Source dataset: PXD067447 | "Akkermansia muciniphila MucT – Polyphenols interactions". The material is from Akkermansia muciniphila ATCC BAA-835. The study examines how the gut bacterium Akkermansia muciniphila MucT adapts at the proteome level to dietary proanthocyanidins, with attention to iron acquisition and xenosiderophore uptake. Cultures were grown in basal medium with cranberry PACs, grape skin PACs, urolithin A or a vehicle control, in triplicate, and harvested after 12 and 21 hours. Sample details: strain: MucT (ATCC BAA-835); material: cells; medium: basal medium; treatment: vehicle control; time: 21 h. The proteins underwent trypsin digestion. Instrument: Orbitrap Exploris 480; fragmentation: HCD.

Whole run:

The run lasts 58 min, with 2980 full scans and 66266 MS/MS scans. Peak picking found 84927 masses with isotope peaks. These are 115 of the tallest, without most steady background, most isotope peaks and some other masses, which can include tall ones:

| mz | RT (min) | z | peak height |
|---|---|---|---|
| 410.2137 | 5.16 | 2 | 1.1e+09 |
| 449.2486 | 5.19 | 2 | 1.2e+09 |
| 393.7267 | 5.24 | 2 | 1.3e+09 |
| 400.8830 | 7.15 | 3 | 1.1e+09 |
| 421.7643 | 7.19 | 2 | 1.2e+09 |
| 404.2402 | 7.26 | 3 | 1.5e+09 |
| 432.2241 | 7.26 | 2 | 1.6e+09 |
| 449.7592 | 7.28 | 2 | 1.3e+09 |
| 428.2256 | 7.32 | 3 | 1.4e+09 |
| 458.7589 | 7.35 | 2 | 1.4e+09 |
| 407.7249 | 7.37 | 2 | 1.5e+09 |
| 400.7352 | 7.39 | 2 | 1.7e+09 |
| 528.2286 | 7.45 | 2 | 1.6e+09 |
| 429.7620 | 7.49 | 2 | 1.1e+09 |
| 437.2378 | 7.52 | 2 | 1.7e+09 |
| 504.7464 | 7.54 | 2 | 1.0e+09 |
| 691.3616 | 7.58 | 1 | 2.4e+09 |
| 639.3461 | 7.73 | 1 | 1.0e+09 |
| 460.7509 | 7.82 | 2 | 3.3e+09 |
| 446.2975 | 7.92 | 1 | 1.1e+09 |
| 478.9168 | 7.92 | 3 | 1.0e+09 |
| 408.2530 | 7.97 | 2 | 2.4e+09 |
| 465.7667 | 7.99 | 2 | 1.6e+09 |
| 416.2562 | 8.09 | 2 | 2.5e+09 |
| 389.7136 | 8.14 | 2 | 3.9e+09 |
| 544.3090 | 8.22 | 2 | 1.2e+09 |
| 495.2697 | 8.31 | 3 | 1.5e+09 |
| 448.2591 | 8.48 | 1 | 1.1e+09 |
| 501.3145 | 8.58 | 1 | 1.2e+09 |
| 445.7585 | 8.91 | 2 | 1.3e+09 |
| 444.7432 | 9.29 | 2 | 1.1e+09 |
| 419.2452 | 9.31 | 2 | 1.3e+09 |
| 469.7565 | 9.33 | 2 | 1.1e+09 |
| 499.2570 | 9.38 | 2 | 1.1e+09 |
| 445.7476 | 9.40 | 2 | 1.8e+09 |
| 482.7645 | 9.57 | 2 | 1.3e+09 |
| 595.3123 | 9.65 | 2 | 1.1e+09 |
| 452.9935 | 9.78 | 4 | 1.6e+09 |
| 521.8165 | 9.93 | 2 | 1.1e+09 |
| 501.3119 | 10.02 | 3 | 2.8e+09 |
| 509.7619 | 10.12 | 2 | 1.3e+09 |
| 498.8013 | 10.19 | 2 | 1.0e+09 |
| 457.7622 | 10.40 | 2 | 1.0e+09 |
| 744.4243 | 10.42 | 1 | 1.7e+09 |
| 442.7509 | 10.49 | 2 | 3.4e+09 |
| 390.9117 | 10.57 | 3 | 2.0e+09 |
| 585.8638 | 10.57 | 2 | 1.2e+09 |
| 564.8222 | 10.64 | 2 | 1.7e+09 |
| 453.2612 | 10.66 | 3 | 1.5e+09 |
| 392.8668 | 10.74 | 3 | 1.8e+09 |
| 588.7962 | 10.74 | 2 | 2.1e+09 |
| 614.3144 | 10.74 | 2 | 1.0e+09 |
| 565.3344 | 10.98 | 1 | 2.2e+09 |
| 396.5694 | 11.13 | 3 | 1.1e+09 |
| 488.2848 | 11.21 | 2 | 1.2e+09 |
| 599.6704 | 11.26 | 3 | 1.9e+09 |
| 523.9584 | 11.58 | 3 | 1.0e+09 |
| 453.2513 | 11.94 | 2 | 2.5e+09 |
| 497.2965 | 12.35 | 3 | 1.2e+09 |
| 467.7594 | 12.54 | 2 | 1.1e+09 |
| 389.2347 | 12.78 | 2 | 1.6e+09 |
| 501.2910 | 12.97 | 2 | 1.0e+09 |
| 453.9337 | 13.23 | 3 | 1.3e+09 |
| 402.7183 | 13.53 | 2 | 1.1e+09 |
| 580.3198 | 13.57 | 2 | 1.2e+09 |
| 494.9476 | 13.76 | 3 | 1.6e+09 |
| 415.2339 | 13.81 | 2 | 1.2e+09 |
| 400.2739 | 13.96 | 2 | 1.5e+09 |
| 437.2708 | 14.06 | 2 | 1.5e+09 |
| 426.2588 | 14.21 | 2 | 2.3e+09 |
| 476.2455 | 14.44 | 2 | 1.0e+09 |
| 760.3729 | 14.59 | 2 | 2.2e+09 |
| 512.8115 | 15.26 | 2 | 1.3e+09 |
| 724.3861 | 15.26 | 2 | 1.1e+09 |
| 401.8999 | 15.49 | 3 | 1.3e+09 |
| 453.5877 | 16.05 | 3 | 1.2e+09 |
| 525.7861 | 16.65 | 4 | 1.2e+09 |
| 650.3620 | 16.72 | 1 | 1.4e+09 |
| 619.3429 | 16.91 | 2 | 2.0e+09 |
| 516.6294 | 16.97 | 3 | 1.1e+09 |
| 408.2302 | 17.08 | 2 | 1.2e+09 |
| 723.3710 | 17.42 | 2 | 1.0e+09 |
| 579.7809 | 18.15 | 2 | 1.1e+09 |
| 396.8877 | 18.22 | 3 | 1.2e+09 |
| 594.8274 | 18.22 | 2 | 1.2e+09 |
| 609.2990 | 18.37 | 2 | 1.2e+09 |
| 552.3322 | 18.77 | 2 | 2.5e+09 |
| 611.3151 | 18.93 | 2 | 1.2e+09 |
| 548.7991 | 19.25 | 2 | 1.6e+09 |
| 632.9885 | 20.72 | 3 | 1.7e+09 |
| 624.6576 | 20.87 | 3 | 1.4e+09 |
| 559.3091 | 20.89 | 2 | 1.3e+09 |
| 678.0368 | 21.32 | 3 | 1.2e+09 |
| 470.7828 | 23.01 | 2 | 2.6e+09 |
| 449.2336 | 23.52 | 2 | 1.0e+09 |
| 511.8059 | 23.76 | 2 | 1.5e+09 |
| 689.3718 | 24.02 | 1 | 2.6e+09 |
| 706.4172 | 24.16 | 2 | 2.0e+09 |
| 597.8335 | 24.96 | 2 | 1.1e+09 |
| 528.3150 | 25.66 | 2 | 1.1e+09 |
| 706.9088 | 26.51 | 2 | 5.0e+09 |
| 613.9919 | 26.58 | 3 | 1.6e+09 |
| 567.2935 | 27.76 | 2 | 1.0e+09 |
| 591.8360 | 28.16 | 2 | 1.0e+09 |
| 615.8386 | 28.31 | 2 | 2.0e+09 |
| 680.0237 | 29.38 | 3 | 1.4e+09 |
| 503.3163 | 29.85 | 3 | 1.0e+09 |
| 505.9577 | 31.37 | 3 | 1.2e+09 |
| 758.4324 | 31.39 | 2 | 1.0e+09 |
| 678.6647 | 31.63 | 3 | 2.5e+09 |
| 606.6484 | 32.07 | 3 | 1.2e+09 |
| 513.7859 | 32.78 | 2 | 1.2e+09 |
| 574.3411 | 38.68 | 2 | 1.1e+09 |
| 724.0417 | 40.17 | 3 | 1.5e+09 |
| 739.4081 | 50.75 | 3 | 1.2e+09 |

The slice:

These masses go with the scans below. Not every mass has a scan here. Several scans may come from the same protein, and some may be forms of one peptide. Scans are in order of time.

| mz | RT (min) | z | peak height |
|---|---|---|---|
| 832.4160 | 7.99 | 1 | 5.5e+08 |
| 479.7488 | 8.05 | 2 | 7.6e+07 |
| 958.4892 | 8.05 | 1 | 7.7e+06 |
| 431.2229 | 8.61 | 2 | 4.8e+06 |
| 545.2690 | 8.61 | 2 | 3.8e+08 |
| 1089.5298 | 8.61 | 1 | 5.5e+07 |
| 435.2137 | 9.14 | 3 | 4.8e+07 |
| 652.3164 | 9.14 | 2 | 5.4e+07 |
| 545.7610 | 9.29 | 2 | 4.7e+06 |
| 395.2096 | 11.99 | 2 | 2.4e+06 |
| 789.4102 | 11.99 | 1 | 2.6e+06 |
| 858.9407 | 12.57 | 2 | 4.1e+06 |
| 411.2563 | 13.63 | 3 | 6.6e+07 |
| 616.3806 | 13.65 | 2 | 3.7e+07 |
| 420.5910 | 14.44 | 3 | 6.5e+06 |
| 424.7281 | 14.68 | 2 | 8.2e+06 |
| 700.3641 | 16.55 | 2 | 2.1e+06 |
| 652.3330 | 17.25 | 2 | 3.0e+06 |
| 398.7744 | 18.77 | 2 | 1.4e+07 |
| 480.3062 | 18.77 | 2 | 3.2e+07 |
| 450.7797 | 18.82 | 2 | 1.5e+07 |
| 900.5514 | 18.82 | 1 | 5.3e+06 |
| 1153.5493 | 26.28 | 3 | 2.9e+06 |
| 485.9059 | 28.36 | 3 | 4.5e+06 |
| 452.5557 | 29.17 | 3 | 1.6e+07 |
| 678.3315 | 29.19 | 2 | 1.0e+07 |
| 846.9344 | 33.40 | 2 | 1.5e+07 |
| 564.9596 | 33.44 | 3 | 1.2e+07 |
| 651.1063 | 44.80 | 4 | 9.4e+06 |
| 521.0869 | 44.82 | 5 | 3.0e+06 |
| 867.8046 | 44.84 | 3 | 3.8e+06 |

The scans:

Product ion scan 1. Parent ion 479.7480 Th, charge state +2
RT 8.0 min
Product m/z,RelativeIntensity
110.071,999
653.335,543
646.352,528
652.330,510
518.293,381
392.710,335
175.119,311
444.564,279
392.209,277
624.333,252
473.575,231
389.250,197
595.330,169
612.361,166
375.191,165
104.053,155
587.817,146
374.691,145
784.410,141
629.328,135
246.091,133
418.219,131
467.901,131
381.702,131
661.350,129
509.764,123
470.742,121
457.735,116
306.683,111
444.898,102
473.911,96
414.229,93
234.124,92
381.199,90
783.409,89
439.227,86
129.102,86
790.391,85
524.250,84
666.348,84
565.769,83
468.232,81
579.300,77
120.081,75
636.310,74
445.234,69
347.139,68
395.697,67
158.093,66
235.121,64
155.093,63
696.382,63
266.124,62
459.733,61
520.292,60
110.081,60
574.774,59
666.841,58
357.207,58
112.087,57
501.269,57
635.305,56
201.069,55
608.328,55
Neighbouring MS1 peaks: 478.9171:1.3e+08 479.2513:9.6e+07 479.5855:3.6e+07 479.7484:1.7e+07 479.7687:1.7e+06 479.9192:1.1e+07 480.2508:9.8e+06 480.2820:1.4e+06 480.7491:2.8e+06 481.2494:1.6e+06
Identified fragments: immonium M = 104.053, immonium R-NH3 = 112.087, y1-NH3 = 158.093, y1 = 175.119, b2 = 246.091, y5++ = 306.683, b3 = 347.139, y6++ = 357.207, y7++ = 414.229, prec-H2O++ = 470.742, y5-NH3 = 595.330, y5 = 612.361, y6-NH3 = 696.382
Sequence: MNTPSRPR
Confidence: confident
Other contenders: none
Apparently also in the isolation window: NFRPHHQETIR/3 at m/z 478.92, with y3 = 389.250, b3 = 418.219, y4 = 518.293, y5 = 646.352, b5 = 652.330, y6 = 783.409

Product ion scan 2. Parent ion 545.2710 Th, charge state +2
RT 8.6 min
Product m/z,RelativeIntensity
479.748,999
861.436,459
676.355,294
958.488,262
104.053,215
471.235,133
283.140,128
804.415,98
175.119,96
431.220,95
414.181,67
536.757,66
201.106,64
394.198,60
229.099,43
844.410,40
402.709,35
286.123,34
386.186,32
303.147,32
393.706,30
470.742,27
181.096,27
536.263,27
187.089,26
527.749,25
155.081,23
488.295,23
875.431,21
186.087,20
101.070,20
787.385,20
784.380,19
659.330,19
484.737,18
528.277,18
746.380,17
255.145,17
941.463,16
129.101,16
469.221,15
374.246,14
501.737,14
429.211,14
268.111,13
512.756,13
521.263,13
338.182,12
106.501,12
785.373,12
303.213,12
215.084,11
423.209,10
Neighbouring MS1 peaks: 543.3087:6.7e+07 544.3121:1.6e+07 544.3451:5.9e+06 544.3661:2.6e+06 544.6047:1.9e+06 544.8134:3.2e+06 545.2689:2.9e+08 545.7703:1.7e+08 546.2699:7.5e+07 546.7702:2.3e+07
Identified fragments: immonium Q = 101.070, immonium M = 104.053, int PG = 155.081, y1 = 175.119, int GQ = 186.087, a2 = 201.106, b2 = 229.099, b3-H2O = 268.111, int PGQ = 283.140, b3 = 286.123, y2 = 303.213, y3 = 374.246, a4 = 386.186, y7-NH3++ = 394.198, y7++ = 402.709, b4 = 414.181, y8++ = 431.220, y9-NH3++ = 471.235, y9++ = 479.748, y4 = 488.295, prec-H2O++ = 536.263, prec-NH3++ = 536.757, y6-NH3 = 659.330, y6 = 676.355, y7-NH3 = 787.385, y7 = 804.415, y8-NH3 = 844.410, y8 = 861.436, y9-NH3 = 941.463, y9 = 958.488
Sequence: MPGQMGNAKR
Confidence: confident
Other contenders: none

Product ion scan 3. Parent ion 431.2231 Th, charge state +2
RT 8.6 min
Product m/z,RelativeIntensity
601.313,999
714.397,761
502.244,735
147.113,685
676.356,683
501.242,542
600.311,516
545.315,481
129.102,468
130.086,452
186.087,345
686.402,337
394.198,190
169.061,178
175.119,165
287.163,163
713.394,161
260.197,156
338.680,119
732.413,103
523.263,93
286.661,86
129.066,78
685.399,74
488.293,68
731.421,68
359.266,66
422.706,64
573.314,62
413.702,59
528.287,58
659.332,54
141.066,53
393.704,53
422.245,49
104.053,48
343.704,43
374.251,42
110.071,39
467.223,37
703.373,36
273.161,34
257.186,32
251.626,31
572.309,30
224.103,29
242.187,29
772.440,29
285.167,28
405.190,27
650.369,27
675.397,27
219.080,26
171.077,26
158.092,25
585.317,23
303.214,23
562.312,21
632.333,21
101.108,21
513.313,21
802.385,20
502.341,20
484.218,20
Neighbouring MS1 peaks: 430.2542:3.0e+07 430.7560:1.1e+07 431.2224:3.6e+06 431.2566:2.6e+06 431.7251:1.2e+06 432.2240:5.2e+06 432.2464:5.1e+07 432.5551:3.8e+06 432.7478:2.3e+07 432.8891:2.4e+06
Relative to scan 2, this peptide measures about 228.10 Da lighter. The two peak together, so the shorter may have broken off the longer in the ion source. Shared peaks include scan 2's y1, y2, y3, y4 and y6. Moved by the same mass: that scan's b4 to 186.087 (b2 here).
Identified fragments: immonium K = 101.108, immonium M = 104.053, a2 = 158.092, b2-NH3 = 169.061, y1 = 175.119, b2 = 186.087, y5++ = 273.161, y2 = 303.214, y6++ = 338.680, y3 = 374.251, y7-NH3++ = 394.198, prec-NH3++ = 422.706, y4 = 488.293, y5-NH3 = 528.287, y5 = 545.315, y6-NH3 = 659.332, y6 = 676.356
Sequence: GQMGNAKR
Confidence: confident
Other contenders: none

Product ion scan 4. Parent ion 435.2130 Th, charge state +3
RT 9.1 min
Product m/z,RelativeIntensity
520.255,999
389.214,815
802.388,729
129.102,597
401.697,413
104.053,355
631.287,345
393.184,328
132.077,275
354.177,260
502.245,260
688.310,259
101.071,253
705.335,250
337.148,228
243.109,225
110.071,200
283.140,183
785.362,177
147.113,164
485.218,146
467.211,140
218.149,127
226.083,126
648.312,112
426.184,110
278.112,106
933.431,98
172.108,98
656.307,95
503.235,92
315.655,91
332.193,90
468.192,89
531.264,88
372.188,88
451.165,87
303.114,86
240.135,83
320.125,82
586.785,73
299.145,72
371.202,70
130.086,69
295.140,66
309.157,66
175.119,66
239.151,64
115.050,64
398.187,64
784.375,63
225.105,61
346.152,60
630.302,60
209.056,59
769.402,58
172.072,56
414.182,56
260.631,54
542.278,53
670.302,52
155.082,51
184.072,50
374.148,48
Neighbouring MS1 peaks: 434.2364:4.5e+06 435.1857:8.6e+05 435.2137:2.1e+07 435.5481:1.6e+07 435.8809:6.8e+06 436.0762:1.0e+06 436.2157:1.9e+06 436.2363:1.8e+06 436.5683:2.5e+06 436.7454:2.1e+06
Identified fragments: immonium Q = 101.071, immonium M = 104.053, y1-H2O = 129.102, y1-NH3 = 130.086, y1 = 147.113, int PG = 155.082, int GN = 172.072, y2 = 218.149, b2-NH3 = 226.083, b2 = 243.109, y5++ = 260.631, int PGQ = 283.140, int MGN = 303.114, y3 = 332.193, b3-NH3 = 354.177, b3 = 371.202, y4-NH3 = 372.188, int GQMG = 374.148, y4 = 389.214, y8-NH3++ = 393.184, y8++ = 401.697, int MPGQ = 414.182, b4-NH3 = 485.218, b4 = 502.245, y5 = 520.255, y10++ = 531.264, y11-NH3++ = 586.785, y6-NH3 = 631.287, y6 = 648.312, y7-NH3 = 688.310, y7 = 705.335, b7 = 784.375, y8-NH3 = 785.362, y8 = 802.388, y9 = 933.431
Sequence: NQKMPGQMGNAK
Confidence: confident
Other contenders: none

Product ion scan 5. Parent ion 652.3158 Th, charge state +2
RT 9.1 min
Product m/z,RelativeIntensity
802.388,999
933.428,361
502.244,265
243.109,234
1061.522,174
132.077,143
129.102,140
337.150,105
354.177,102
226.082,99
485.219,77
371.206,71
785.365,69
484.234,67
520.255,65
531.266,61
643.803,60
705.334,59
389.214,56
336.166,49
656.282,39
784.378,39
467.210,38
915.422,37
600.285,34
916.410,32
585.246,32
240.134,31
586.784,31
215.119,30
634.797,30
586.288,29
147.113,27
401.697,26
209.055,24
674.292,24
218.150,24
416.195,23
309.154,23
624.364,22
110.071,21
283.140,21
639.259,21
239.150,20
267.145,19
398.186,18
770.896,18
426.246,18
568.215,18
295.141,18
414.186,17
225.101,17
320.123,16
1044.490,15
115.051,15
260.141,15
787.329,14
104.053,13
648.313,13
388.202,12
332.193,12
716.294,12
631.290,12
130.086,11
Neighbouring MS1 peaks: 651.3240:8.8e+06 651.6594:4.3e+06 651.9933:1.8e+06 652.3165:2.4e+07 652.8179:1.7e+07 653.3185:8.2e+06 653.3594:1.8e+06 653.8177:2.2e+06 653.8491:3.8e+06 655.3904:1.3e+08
Same neutral mass as scan 4, in a different charge state and at about the same time. Recurring here: that scan's y4, y5, y6, y7, y8, y8++, y9 and y10++.
Identified fragments: immonium M = 104.053, y1-H2O = 129.102, y1-NH3 = 130.086, y1 = 147.113, y2 = 218.150, b2-H2O = 225.101, b2-NH3 = 226.082, b2 = 243.109, int KM = 260.141, int PGQ = 283.140, y3 = 332.193, b3-NH3 = 354.177, b3 = 371.206, int QKM = 388.202, y4 = 389.214, y8++ = 401.697, b4-H2O = 484.234, b4-NH3 = 485.219, b4 = 502.244, y5 = 520.255, y10++ = 531.266, int PGQMGN = 585.246, y11-NH3++ = 586.784, y6-NH3 = 631.290, prec-NH3++ = 643.803, y6 = 648.313, y7 = 705.334, b7 = 784.378, y8-NH3 = 785.365, y8 = 802.388, b8 = 915.422, y9-NH3 = 916.410, y9 = 933.428, y10-NH3 = 1044.490, y10 = 1061.522
Sequence: NQKMPGQMGNAK
Confidence: confident
Other contenders: none

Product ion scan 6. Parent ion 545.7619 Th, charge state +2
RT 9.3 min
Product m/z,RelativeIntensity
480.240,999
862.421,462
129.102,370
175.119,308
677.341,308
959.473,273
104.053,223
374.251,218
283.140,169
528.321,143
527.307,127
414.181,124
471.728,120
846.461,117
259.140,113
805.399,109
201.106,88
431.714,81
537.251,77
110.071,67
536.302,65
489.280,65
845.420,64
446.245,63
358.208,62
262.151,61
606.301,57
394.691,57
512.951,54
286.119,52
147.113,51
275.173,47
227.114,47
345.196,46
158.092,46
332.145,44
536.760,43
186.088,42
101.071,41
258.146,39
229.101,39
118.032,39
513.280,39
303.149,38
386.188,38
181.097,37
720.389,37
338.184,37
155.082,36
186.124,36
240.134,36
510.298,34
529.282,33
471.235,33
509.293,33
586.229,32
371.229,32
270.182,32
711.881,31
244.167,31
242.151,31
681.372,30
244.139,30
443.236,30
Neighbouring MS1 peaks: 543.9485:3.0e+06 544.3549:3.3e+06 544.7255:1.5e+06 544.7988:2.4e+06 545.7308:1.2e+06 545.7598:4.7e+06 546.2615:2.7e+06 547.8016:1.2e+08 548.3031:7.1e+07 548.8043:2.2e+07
Relative to scan 2, this peptide measures about 0.98 Da heavier. The peaks in common include that scan's b2, b3, b4, y1 and y3. Shifted by that mass, divided by the ion's charge: that scan's y4 to 489.280, y6 to 677.341, y7 to 805.399, y8 to 862.421, y8++ to 431.714.
Identified fragments: immonium Q = 101.071, immonium M = 104.053, int PG = 155.082, y1-NH3 = 158.092, y1 = 175.119, int GQ = 186.088, a2 = 201.106, b2 = 229.101, int PGQ = 283.140, b3 = 286.119, y3 = 374.251, a4 = 386.188, y7-NH3++ = 394.691, b4 = 414.181, y8++ = 431.714, y9-NH3++ = 471.728, y9++ = 480.240, y4 = 489.280, prec-H2O++ = 536.760, prec-NH3++ = 537.251, int PGQMGN[+0.9840] = 586.229, y6 = 677.341, y7 = 805.399, y8 = 862.421, y9 = 959.473
Sequence: MPGQMGN[+0.9840]AKR
Confidence: confident
Other contenders: none

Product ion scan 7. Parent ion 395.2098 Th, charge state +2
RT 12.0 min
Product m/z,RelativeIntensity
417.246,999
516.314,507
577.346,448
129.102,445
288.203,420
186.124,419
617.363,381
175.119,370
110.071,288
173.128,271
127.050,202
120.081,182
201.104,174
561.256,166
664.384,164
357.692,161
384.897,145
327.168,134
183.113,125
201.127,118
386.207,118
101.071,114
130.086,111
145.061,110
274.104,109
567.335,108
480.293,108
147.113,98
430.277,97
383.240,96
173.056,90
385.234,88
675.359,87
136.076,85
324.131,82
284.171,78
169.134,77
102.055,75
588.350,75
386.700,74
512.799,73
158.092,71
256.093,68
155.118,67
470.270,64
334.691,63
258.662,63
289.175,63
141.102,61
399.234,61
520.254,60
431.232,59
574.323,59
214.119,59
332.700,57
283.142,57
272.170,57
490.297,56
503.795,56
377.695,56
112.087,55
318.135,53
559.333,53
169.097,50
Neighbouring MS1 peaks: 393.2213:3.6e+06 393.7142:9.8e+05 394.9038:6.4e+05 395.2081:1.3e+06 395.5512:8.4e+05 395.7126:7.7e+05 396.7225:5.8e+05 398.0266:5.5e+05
Identified fragments: immonium E = 102.055, immonium R-NH3 = 112.087, a2 = 145.061, y1-NH3 = 158.092, b2 = 173.056, y1 = 175.119, b3-H2O = 256.093, y4++ = 258.662, b3 = 274.104, y2 = 288.203, y6-H2O++ = 357.692, prec-H2O++ = 386.207, prec-NH3++ = 386.700, y3-H2O = 399.234, y3 = 417.246, y4 = 516.314, y5 = 617.363
Sequence: GDTVEIR
Confidence: confident
Other contenders: none
Apparently also in the isolation window: HADPVPHLAAR/3 at m/z 395.22, with b3 = 324.131, y4 = 430.277, b5 = 520.254, y5 = 567.335

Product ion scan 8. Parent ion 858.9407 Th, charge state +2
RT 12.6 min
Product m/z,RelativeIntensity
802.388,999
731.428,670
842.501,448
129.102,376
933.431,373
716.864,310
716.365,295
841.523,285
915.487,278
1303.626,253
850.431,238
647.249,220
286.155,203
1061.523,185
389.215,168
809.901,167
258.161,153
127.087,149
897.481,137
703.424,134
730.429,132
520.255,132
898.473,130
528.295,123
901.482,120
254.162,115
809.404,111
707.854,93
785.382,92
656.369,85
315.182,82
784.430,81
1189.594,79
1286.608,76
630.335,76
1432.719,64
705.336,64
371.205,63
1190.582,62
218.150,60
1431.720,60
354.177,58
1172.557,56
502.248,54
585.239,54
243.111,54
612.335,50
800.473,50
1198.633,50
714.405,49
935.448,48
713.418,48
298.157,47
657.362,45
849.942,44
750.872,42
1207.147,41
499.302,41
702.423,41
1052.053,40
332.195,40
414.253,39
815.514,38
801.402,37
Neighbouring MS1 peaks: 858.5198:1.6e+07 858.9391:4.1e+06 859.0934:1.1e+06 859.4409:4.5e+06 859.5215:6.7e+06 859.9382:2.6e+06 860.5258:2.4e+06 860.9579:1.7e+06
Against scan 4, this peptide measures about 413.25 Da heavier. Shared peaks include that scan's y2, y3, y4, y5, y7, y8 and y9. Shifted by that mass: scan 4's b4 to 915.487 (b7 here).
Identified fragments: y1-H2O = 129.102, y2 = 218.150, int NQ = 243.111, a2 = 258.161, b2 = 286.155, int WK = 315.182, y3 = 332.195, y4-H2O = 371.205, y4 = 389.215, b3 = 414.253, int KNQK = 499.302, int NQKM = 502.248, y5 = 520.255, b4 = 528.295, y7 = 705.336, y13-NH3++ = 707.854, y13++ = 716.365, y13++ isotope = 716.864, y8 = 802.388, y14++ = 809.404, y14++ isotope = 809.901, prec-NH3++ = 850.431, b7-H2O = 897.481, b7 = 915.487, y9 = 933.431, y10 = 1061.523, y11-NH3 = 1172.557, y11 = 1189.594, y12-NH3 = 1286.608, y12 = 1303.626, y13 = 1431.720, y13 isotope = 1432.719
Sequence: VWKNQKMPGQMGNAK
Confidence: confident
Other contenders: none

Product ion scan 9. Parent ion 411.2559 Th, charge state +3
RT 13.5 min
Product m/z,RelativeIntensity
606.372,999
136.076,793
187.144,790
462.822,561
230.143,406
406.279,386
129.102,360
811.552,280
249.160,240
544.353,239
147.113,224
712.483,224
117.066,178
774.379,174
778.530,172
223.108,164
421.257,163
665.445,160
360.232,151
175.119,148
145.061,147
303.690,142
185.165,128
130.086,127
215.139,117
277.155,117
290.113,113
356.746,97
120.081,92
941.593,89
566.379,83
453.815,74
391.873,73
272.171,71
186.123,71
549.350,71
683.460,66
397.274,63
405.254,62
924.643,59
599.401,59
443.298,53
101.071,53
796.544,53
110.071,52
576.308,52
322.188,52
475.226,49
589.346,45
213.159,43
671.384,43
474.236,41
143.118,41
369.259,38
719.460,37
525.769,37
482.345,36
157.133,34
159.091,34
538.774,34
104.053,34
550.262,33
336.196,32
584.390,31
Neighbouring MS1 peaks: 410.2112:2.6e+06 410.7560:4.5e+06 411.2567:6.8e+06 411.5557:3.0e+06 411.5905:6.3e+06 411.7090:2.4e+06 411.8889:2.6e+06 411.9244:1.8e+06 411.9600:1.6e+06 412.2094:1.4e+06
Identified fragments: a2 = 117.066, y1-H2O = 129.102, y1-NH3 = 130.086, immonium Y = 136.076, b2 = 145.061, y1 = 147.113, b3-H2O = 290.113, y6++ = 356.746, int VIR = 369.259, prec-H2O+++ = 405.254, y7++ = 406.279, y4 = 443.298, y8++ = 462.822, int LVIR = 482.345, y9++ = 544.353, y5 = 599.401, y6 = 712.483, y7 = 811.552, y8 = 924.643
Sequence: GSYLVIRPAKK
Confidence: confident
Other contenders: none

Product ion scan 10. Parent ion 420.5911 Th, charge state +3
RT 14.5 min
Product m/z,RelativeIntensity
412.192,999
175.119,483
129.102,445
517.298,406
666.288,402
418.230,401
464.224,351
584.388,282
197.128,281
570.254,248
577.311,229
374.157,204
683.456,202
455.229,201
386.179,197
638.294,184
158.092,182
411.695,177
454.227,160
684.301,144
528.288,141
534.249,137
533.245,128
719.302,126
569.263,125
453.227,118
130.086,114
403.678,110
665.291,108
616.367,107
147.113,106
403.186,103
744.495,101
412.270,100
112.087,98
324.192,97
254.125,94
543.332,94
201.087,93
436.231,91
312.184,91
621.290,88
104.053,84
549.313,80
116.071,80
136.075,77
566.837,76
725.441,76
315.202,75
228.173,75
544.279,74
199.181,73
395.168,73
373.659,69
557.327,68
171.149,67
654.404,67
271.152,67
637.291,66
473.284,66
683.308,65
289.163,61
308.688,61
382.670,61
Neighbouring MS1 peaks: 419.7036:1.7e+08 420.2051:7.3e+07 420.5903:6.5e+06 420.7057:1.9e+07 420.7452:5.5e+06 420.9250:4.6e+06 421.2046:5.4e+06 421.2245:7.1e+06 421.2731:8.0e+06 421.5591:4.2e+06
Identified fragments: immonium R-NH3 = 112.087, y1-H2O = 129.102, y1-NH3 = 130.086, immonium Y = 136.075, y1 = 147.113, b5++ = 289.163, y3 = 315.202, a4 = 436.231, b4 = 464.224, b8++ = 473.284, y10-H2O++ = 543.332, a5 = 549.313, b10++ = 557.327, b5 = 577.311, y5 = 584.388, y6 = 683.456
Sequence: RGSYLVIRPAK
Confidence: confident
Other contenders: none

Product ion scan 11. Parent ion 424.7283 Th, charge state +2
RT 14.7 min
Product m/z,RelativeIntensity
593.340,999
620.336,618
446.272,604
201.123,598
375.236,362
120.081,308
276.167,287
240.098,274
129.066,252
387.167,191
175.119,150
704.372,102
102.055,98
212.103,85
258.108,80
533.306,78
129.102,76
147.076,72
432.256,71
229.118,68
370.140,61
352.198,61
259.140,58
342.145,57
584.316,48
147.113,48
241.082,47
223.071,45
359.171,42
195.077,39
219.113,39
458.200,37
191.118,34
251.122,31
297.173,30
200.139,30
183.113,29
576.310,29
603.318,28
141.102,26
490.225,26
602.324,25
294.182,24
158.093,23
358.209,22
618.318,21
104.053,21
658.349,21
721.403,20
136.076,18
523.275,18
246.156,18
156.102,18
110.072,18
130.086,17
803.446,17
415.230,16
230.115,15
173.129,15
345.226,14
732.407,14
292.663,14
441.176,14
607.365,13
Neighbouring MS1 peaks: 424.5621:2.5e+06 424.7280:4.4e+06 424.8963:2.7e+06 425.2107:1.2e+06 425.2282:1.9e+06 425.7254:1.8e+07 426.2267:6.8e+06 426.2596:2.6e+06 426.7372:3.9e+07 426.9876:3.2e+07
Identified fragments: y1-NH3 = 158.093, y1 = 175.119, a2 = 201.123, b2 = 229.118, y3 = 345.226, y7-H2O++ = 358.209, y4-NH3 = 415.230, y4 = 432.256, y5 = 533.306, y6-H2O = 602.324, y6 = 620.336
Sequence: DISTSGIR
Confidence: confident
Other contenders: none
Apparently also in the isolation window: EQFAVTR/2 at m/z 425.73, with b2 = 258.108, y2 = 276.167, y3 = 375.236, y4 = 446.272, y5 = 593.340, y6 = 721.403

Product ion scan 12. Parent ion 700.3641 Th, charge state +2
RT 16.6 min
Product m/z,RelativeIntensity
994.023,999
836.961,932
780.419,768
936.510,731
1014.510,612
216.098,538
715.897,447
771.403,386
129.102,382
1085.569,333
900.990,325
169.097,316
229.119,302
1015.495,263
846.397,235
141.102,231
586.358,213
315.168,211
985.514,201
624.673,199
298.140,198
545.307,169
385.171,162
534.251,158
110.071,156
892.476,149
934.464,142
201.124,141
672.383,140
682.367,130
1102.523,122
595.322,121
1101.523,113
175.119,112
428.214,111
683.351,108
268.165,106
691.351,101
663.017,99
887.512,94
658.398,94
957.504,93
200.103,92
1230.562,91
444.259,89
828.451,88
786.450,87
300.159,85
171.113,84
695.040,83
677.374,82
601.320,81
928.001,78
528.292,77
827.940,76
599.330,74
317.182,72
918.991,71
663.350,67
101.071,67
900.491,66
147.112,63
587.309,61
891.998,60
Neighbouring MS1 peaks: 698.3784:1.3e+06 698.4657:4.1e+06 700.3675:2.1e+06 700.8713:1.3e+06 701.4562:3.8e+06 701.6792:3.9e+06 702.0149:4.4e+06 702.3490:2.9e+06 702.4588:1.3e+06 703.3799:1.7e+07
Identified fragments: y1-H2O = 129.102, y1 = 147.112, b2 = 216.098, b3-NH3 = 298.140, b3 = 315.168, y5 = 545.307, y6 = 658.398, prec-H2O++ = 691.351, y8 = 786.450, y9 = 900.491, y10 = 957.504, y12 = 1085.569
Sequence: TNVAGGNGAIGNLNK
Confidence: probable
Other contenders: none

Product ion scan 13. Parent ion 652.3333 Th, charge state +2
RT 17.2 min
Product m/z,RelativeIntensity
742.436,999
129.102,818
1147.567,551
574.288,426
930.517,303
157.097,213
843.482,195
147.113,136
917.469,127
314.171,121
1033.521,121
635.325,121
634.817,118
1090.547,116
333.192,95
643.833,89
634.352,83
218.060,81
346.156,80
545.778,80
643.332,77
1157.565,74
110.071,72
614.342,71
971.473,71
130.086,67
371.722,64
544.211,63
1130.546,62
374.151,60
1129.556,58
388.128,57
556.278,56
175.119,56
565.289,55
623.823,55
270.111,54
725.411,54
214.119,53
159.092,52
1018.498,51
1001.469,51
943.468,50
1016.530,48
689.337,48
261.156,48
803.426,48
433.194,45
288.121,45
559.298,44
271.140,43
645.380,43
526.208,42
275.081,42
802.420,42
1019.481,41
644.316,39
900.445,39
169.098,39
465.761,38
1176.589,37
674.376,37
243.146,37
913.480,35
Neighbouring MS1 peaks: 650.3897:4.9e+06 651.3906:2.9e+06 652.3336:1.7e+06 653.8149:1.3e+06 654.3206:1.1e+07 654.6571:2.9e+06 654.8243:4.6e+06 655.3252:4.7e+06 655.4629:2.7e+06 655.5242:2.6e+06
Identified fragments: a2 = 129.102, y1-NH3 = 130.086, y1 = 147.113, b2 = 157.097, immonium W = 159.092, b3 = 214.119, int GGC = 218.060, a4 = 243.146, b4 = 271.140, y2 = 333.192, a5 = 346.156, y6++ = 371.722, b5 = 374.151, y8++ = 465.761, y10++ = 545.778, y11++ = 574.288, y12++ = 623.823, prec-H2O++ = 643.332, prec-H2O++ isotope = 643.833, y5 = 645.380, y6-NH3 = 725.411, y6 = 742.436, y7 = 843.482, y8 = 930.517, b11 = 971.473, y9 = 1033.521, y10 = 1090.547, y11-H2O = 1129.556, y11-NH3 = 1130.546, y11 = 1147.567
Sequence: GVGGCSTPGRVWK
Confidence: confident
Other contenders: none

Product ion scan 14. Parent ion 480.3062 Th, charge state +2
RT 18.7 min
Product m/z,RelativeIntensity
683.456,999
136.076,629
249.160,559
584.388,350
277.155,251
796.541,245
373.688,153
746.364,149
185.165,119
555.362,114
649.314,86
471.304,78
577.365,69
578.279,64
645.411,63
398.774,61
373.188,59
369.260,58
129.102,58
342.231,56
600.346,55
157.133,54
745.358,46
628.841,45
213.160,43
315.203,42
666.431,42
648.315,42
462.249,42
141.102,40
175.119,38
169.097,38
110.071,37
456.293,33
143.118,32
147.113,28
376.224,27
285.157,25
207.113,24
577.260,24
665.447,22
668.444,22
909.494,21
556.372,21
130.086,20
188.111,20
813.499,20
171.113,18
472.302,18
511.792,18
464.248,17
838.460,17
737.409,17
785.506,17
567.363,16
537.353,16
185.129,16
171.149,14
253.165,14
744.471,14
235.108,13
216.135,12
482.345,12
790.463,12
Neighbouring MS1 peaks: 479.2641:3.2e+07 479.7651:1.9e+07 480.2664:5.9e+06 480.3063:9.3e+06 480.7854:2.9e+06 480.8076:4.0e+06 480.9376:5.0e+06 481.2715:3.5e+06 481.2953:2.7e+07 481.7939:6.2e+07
Compared with scan 10, the neutral mass is about 300.15 Da lighter. Shared peaks include scan 10's y1, y3, y5 and y6. Moved by the same mass: that scan's b5 to 277.155 (b2 here).
Identified fragments: y1-H2O = 129.102, y1-NH3 = 130.086, immonium Y = 136.076, int PA-CO = 141.102, y1 = 147.113, int PA = 169.097, int LV-CO = 185.165, int LV = 213.160, a2 = 249.160, b2 = 277.155, y3 = 315.203, y6++ = 342.231, int VIR = 369.260, b3 = 376.224, y7++ = 398.774, y4 = 471.304, int LVIR = 482.345, y5-NH3 = 567.363, y5 = 584.388, b5 = 645.411, y6-NH3 = 666.431, y6 = 683.456, a7 = 785.506, y7 = 796.541, b7 = 813.499
Sequence: YLVIRPAK
Confidence: confident
Other contenders: none

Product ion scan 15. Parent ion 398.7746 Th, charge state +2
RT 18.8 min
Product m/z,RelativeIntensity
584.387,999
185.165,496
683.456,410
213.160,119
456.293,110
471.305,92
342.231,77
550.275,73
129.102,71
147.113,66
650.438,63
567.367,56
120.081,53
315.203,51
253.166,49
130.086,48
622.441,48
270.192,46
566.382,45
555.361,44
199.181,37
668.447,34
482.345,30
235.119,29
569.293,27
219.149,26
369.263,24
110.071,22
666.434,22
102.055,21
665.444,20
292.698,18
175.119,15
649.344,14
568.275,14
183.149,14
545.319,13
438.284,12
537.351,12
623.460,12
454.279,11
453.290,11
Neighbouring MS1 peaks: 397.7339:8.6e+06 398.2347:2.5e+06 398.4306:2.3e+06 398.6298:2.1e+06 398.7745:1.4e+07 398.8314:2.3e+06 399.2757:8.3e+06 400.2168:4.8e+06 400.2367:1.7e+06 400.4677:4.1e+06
Compared with scan 14, the neutral mass is about 163.06 Da lighter. The two peak together, so the shorter may have broken off the longer in the ion source. Shared peaks include that scan's y1, y3, y4, y5, y6 and y6++. Shifted by that mass: scan 14's b3 to 213.160 (b2 here), b5 to 482.345 (b4 here), b7 to 650.438 (b6 here).
Identified fragments: y1-H2O = 129.102, y1-NH3 = 130.086, y1 = 147.113, a2 = 185.165, b2 = 213.160, int IR = 270.192, y5++ = 292.698, y3 = 315.203, y6++ = 342.231, int VIR = 369.263, int IRPA = 438.284, y4-H2O = 453.290, y4-NH3 = 454.279, y4 = 471.305, b4 = 482.345, y5-NH3 = 567.367, y5 = 584.387, a6 = 622.441, b6 = 650.438, y6-NH3 = 666.434, y6 = 683.456
Sequence: LVIRPAK
Confidence: confident
Other contenders: none

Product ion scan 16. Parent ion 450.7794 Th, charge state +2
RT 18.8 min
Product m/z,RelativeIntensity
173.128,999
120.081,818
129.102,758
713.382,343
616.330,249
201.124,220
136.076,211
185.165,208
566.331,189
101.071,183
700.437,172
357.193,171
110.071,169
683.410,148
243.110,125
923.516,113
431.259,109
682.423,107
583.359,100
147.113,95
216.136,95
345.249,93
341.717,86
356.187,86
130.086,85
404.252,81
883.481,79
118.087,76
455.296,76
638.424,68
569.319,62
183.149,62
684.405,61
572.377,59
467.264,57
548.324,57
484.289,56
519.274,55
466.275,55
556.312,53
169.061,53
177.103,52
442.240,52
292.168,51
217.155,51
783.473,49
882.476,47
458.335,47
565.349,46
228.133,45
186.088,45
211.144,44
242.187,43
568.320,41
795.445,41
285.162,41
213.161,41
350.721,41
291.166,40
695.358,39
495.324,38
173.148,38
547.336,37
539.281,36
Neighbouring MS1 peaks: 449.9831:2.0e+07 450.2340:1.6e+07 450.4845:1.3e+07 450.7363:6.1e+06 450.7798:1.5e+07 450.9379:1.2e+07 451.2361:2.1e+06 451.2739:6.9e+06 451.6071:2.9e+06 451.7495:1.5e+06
Identified fragments: immonium Q = 101.071, y1 = 118.087, a2 = 173.128, b2 = 201.124, y2 = 217.155, y3 = 345.249, y6++ = 350.721, int NLKV = 455.296, y4 = 458.335, int QNLK = 484.289, b5-NH3 = 539.281, b5 = 556.312, y5 = 572.377, y6-NH3 = 683.410, b6 = 684.405, y6 = 700.437, b7 = 783.473
Sequence: TVQNLKVV
Confidence: confident
Other contenders: none

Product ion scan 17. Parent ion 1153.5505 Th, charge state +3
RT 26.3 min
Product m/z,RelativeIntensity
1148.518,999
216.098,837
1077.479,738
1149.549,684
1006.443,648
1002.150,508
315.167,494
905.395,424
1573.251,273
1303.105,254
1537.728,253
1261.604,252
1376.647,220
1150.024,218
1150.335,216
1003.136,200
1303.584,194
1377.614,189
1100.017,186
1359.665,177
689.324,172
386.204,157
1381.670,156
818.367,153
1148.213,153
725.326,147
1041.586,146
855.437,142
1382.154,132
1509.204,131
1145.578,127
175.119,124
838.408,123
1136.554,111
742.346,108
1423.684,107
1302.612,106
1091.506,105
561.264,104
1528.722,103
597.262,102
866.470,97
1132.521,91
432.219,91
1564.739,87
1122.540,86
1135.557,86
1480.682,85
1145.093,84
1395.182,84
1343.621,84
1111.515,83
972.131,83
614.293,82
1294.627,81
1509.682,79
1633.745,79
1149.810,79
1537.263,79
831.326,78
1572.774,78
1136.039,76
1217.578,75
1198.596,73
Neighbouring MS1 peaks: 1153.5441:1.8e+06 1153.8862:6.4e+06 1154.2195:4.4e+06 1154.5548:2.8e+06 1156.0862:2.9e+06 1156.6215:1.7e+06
Identified fragments: y1 = 175.119, b2 = 216.098, b3 = 315.167, b4 = 386.204, y3 = 432.219, y4 = 561.264, b7-NH3 = 597.262, b7 = 614.293, y5 = 689.324, b9-NH3 = 725.326, b9 = 742.346, y6 = 818.367, b10-NH3 = 838.408, b10 = 855.437, y7 = 905.395, y8 = 1006.443, y9 = 1077.479, y10 = 1148.518, y11 = 1261.604, y23++ = 1302.612, y23++ isotope = 1303.105, y12 = 1376.647, y29-NH3++ = 1528.722, y14 = 1633.745
Sequence: TNVAGGNGAIGNLNKSDLEEQDIAATSEQEQER
Confidence: confident
Other contenders: none

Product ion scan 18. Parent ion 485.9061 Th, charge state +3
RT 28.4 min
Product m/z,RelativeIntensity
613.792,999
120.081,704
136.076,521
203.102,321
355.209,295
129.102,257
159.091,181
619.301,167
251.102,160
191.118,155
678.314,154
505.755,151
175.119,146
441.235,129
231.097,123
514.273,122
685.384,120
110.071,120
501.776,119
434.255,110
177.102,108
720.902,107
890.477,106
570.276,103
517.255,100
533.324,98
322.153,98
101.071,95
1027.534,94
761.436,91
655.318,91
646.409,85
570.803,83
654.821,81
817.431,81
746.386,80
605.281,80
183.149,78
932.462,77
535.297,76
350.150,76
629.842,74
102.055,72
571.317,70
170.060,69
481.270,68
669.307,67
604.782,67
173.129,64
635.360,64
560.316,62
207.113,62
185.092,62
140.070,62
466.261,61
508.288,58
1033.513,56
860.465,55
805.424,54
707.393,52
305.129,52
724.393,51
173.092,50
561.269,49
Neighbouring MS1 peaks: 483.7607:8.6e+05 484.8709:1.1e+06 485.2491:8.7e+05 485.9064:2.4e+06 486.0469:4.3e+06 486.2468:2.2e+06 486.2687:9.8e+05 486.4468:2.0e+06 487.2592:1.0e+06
Identified fragments: immonium Q = 101.071, immonium E = 102.055, immonium F = 120.081, y1-H2O = 129.102, immonium W = 159.091, a2 = 191.118, y8++ = 517.255, y4 = 560.316, y10++ = 619.301, y11++ = 654.821, y11++ isotope = 655.318, y5 = 746.386, y6 = 817.431, y7 = 932.462, y8 = 1033.513
Sequence: FAGFTDAWERQK
Confidence: confident
Other contenders: none

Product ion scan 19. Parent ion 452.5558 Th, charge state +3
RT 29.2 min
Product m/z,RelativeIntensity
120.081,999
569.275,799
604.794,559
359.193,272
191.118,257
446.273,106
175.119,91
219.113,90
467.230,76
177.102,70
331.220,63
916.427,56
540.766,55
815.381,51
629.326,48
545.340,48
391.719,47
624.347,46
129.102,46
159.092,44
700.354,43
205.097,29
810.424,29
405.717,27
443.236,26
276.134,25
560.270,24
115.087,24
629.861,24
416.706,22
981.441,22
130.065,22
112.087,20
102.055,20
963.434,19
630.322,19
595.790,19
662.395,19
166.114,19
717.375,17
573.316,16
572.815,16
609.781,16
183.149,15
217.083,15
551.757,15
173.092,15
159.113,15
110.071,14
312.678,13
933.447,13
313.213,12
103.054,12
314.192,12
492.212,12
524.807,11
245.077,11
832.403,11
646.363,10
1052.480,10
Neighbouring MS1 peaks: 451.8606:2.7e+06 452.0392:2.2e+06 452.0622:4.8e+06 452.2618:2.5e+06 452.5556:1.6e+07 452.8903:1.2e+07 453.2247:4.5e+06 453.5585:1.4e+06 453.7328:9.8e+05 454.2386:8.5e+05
Identified fragments: immonium E = 102.055, immonium R-NH3 = 112.087, immonium F = 120.081, immonium W = 159.092, y2++ = 166.114, y1 = 175.119, int GF-CO = 177.102, a2 = 191.118, int GF = 205.097, int TD = 217.083, b2 = 219.113, b3 = 276.134, y2-NH3 = 314.192, y2 = 331.220, y5++ = 359.193, y6++ = 416.706, y3-NH3 = 443.236, y7++ = 467.230, y8++ = 540.766, y9-H2O++ = 560.270, y9++ = 569.275, y10-H2O++ = 595.790, y10++ = 604.794, y5-NH3 = 700.354, y5 = 717.375, y6-NH3 = 815.381, y6 = 832.403, y7-NH3 = 916.427, y7 = 933.447
Sequence: FAGFTDAWERR
Confidence: confident
Other contenders: none

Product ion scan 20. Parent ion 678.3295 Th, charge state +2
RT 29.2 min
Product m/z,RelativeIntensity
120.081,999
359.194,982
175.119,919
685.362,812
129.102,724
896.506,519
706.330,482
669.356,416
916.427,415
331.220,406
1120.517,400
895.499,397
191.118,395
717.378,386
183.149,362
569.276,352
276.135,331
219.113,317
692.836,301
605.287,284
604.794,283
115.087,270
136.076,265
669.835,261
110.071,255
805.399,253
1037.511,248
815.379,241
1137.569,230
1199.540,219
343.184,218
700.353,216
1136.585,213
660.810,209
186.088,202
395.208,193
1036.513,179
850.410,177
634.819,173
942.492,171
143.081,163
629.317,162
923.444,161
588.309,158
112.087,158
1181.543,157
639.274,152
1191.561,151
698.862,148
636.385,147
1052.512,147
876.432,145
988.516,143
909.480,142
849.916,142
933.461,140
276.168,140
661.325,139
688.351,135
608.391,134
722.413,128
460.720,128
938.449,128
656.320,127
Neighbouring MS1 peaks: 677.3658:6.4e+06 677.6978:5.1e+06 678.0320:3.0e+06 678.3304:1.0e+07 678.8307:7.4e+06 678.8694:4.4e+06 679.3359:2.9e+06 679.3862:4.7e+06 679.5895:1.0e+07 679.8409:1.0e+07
The same neutral mass as scan 19, at another charge and at about the same time. The peaks in common include scan 19's b3, y1, y2, y5, y5++, y7, y9++ and y10++.
Identified fragments: immonium R-NH3 = 112.087, immonium F = 120.081, y1 = 175.119, a2 = 191.118, b2 = 219.113, b3 = 276.135, y2 = 331.220, y5++ = 359.194, y9++ = 569.276, y10++ = 604.794, y4-NH3 = 629.317, b6 = 639.274, y5-NH3 = 700.353, y5 = 717.378, y6-NH3 = 815.379, y7-NH3 = 916.427, y7 = 933.461, y9-NH3 = 1120.517, b10 = 1181.543, y10-NH3 = 1191.561
Sequence: FAGFTDAWERR
Confidence: confident
Other contenders: none
Apparently also in the isolation window: KGFEPQYSVVPIPGTSPAR/3 at m/z 677.36, with y6 = 588.309, y7 = 685.362, b7 = 850.410, y9 = 895.499, b9 = 1036.513

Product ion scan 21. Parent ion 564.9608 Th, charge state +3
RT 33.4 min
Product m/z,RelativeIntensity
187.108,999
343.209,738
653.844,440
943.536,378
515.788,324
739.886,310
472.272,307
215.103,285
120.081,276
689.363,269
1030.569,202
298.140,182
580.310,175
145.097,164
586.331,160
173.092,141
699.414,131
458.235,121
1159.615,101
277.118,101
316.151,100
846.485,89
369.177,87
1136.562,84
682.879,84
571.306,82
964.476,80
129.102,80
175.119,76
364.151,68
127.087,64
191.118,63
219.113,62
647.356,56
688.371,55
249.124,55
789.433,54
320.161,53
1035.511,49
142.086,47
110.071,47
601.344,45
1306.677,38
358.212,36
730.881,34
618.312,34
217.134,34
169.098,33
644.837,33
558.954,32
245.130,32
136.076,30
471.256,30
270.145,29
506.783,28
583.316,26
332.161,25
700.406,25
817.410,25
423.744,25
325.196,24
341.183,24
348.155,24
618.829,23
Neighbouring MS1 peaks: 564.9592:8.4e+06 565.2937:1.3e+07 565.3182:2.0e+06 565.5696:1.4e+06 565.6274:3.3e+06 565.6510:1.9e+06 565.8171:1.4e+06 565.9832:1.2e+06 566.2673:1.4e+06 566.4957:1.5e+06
Identified fragments: immonium F = 120.081, int TA-CO = 145.097, int PA = 169.098, int TA = 173.092, y1 = 175.119, a2 = 187.108, int AF-CO = 191.118, b2 = 215.103, int PF-CO = 217.134, int AF = 219.113, int PF = 245.130, int FE-CO = 249.124, int FE = 277.118, b3-H2O = 298.140, b3 = 316.151, int TAF = 320.161, y3-H2O = 325.196, int SPF = 332.161, int KDP = 341.183, y3 = 343.209, int AFE = 348.155, int PFL = 358.212, int FES = 364.151, b4-H2O = 369.177, y7++ = 423.744, y4 = 458.235, y8++ = 472.272, y9-H2O++ = 506.783, y9++ = 515.788, prec-H2O+++ = 558.954, y10-H2O++ = 571.306, y10++ = 580.310, y5 = 586.331, y11-H2O++ = 644.837, y11++ = 653.844, y12++ = 689.363, y6 = 699.414, y13-H2O++ = 730.881, y13++ = 739.886, y7 = 846.485, y8 = 943.536, y9 = 1030.569, y10 = 1159.615, y11 = 1306.677
Sequence: DVTAFESPFLKDPAR
Confidence: confident
Other contenders: none

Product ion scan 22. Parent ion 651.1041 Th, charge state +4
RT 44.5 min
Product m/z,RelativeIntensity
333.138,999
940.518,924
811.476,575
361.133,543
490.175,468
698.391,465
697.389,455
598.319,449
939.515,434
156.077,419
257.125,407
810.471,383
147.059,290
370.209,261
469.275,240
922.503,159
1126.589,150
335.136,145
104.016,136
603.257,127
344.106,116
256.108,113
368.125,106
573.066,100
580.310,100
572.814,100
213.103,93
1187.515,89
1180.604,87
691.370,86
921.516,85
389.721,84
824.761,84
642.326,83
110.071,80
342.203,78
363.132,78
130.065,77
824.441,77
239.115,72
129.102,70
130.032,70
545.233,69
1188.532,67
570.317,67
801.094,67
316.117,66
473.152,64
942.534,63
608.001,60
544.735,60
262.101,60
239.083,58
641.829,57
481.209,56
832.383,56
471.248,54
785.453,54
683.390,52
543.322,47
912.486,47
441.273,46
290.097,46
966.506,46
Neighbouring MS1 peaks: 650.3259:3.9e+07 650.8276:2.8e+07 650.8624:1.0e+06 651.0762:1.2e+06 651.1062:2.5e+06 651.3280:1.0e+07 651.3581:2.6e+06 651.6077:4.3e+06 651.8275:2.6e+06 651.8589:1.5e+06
Identified fragments: y7++ = 389.721, y20++++ = 572.814, y20++++ isotope = 573.066, b12++ = 691.370, y15-NH3++ = 824.441, b16++ = 912.486
Sequence: IAEVRPDRLICDVLTEGVFGSRR
Confidence: possible
Other contenders: none

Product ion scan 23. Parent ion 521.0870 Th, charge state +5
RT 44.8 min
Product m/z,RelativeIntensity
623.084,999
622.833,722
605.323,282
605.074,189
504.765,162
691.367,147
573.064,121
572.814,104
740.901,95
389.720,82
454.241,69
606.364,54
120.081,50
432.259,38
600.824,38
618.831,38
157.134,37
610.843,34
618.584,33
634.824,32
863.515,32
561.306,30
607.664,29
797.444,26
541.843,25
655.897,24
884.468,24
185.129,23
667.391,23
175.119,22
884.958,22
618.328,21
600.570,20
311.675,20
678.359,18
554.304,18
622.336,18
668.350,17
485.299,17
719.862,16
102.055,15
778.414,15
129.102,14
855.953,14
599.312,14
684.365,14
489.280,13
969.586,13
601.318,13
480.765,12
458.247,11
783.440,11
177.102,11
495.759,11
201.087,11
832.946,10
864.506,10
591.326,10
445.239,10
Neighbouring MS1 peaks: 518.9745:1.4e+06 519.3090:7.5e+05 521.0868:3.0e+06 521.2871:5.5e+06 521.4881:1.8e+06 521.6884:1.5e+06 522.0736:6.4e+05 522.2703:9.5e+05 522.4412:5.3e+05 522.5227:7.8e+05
Identified fragments: immonium E = 102.055, immonium F = 120.081, a2 = 157.134, y1 = 175.119, b2 = 185.129, y5++ = 311.675, y7++ = 389.720, y8-H2O++ = 445.239, y8++ = 454.241, y4-NH3 = 458.247, y9-H2O++ = 495.759, y9++ = 504.765, y10++ = 561.306, y16+++ = 607.664, y11++ = 610.843, y5 = 622.336, y12++ = 668.350, y18+++ = 678.359, b12++ = 691.367, y13++ = 719.862, b13++ = 740.901, b14++ = 797.444, y15++ = 832.946
Sequence: IAEVRPDRLICDVLTEGVFGSRR
Confidence: confident
Other contenders: none

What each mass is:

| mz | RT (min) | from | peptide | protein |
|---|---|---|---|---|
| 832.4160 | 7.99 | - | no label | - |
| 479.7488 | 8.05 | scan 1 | MNTPSRPR | Pyruvate kinase (B2UNF7) |
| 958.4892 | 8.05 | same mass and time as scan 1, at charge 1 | MNTPSRPR | Pyruvate kinase (B2UNF7) |
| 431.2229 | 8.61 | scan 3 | GQMGNAKR | rplC |
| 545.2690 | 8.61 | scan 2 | MPGQMGNAKR | rplC |
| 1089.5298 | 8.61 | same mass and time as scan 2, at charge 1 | MPGQMGNAKR | rplC |
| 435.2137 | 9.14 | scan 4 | NQKMPGQMGNAK | rplC |
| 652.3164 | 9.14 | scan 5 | NQKMPGQMGNAK | rplC |
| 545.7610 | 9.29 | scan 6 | MPGQMGN[+0.9840]AKR | rplC |
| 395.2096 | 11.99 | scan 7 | GDTVEIR | Pyruvate kinase (B2UNF7) |
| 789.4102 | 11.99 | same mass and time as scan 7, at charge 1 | GDTVEIR | Pyruvate kinase (B2UNF7) |
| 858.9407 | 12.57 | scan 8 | VWKNQKMPGQMGNAK | rplC |
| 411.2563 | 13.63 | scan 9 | GSYLVIRPAKK | rplC |
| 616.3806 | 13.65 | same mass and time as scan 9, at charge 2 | GSYLVIRPAKK | rplC |
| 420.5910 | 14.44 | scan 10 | RGSYLVIRPAK | rplC |
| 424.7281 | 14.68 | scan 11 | DISTSGIR | Restriction modification system DNA specificity domain (B2UNL1) |
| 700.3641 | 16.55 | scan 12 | TNVAGGNGAIGNLNK | Restriction modification system DNA specificity domain (B2UNL1) |
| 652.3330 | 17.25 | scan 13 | GVGGCSTPGRVWK | rplC |
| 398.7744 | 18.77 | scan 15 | LVIRPAK | rplC |
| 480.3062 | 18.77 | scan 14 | YLVIRPAK | rplC |
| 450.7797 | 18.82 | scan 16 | TVQNLKVV | rplC |
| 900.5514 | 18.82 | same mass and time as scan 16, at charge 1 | TVQNLKVV | rplC |
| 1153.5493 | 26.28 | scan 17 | TNVAGGNGAIGNLNKSDLEEQDIAATSEQEQER | Restriction modification system DNA specificity domain (B2UNL1) |
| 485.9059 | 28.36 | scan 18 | FAGFTDAWERQK | Restriction modification system DNA specificity domain (B2UNL1) |
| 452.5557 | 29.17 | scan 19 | FAGFTDAWERR | Restriction modification system DNA specificity domain (B2UNL1) |
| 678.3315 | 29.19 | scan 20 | FAGFTDAWERR | Restriction modification system DNA specificity domain (B2UNL1) |
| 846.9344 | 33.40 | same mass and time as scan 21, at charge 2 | DVTAFESPFLKDPAR | Pyruvate kinase (B2UNF7) |
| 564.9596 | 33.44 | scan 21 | DVTAFESPFLKDPAR | Pyruvate kinase (B2UNF7) |
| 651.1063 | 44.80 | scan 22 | IAEVRPDRLICDVLTEGVFGSRR (uncertain) | Pyruvate kinase (B2UNF7), if the peptide is right |
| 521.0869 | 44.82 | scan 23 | IAEVRPDRLICDVLTEGVFGSRR | Pyruvate kinase (B2UNF7) |
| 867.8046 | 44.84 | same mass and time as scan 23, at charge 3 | IAEVRPDRLICDVLTEGVFGSRR | Pyruvate kinase (B2UNF7) |

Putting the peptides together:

- Scans 1, 7, 21 and 23: 4 peptides of Pyruvate kinase (Amuc_0431, B2UNF7). These scans cover residues 1-8, 92-98, 138-160 and 416-430 of its 473 residues. Scan 22 may belong here too.
- Scans 2, 3, 4, 5, 6, 8, 9, 10, 13, 14, 15 and 16: 10 peptides of Large ribosomal subunit protein uL3 (rplC, B2UMU0). These scans cover residues 147-180 and 199-210 of its 211 residues.
- Scans 11, 12, 17, 18, 19 and 20: 5 peptides of Restriction modification system DNA specificity domain (Amuc_1914, B2UNL1). These scans cover residues 12-22, 40-47, 141-173 and 219-230 of its 386 residues.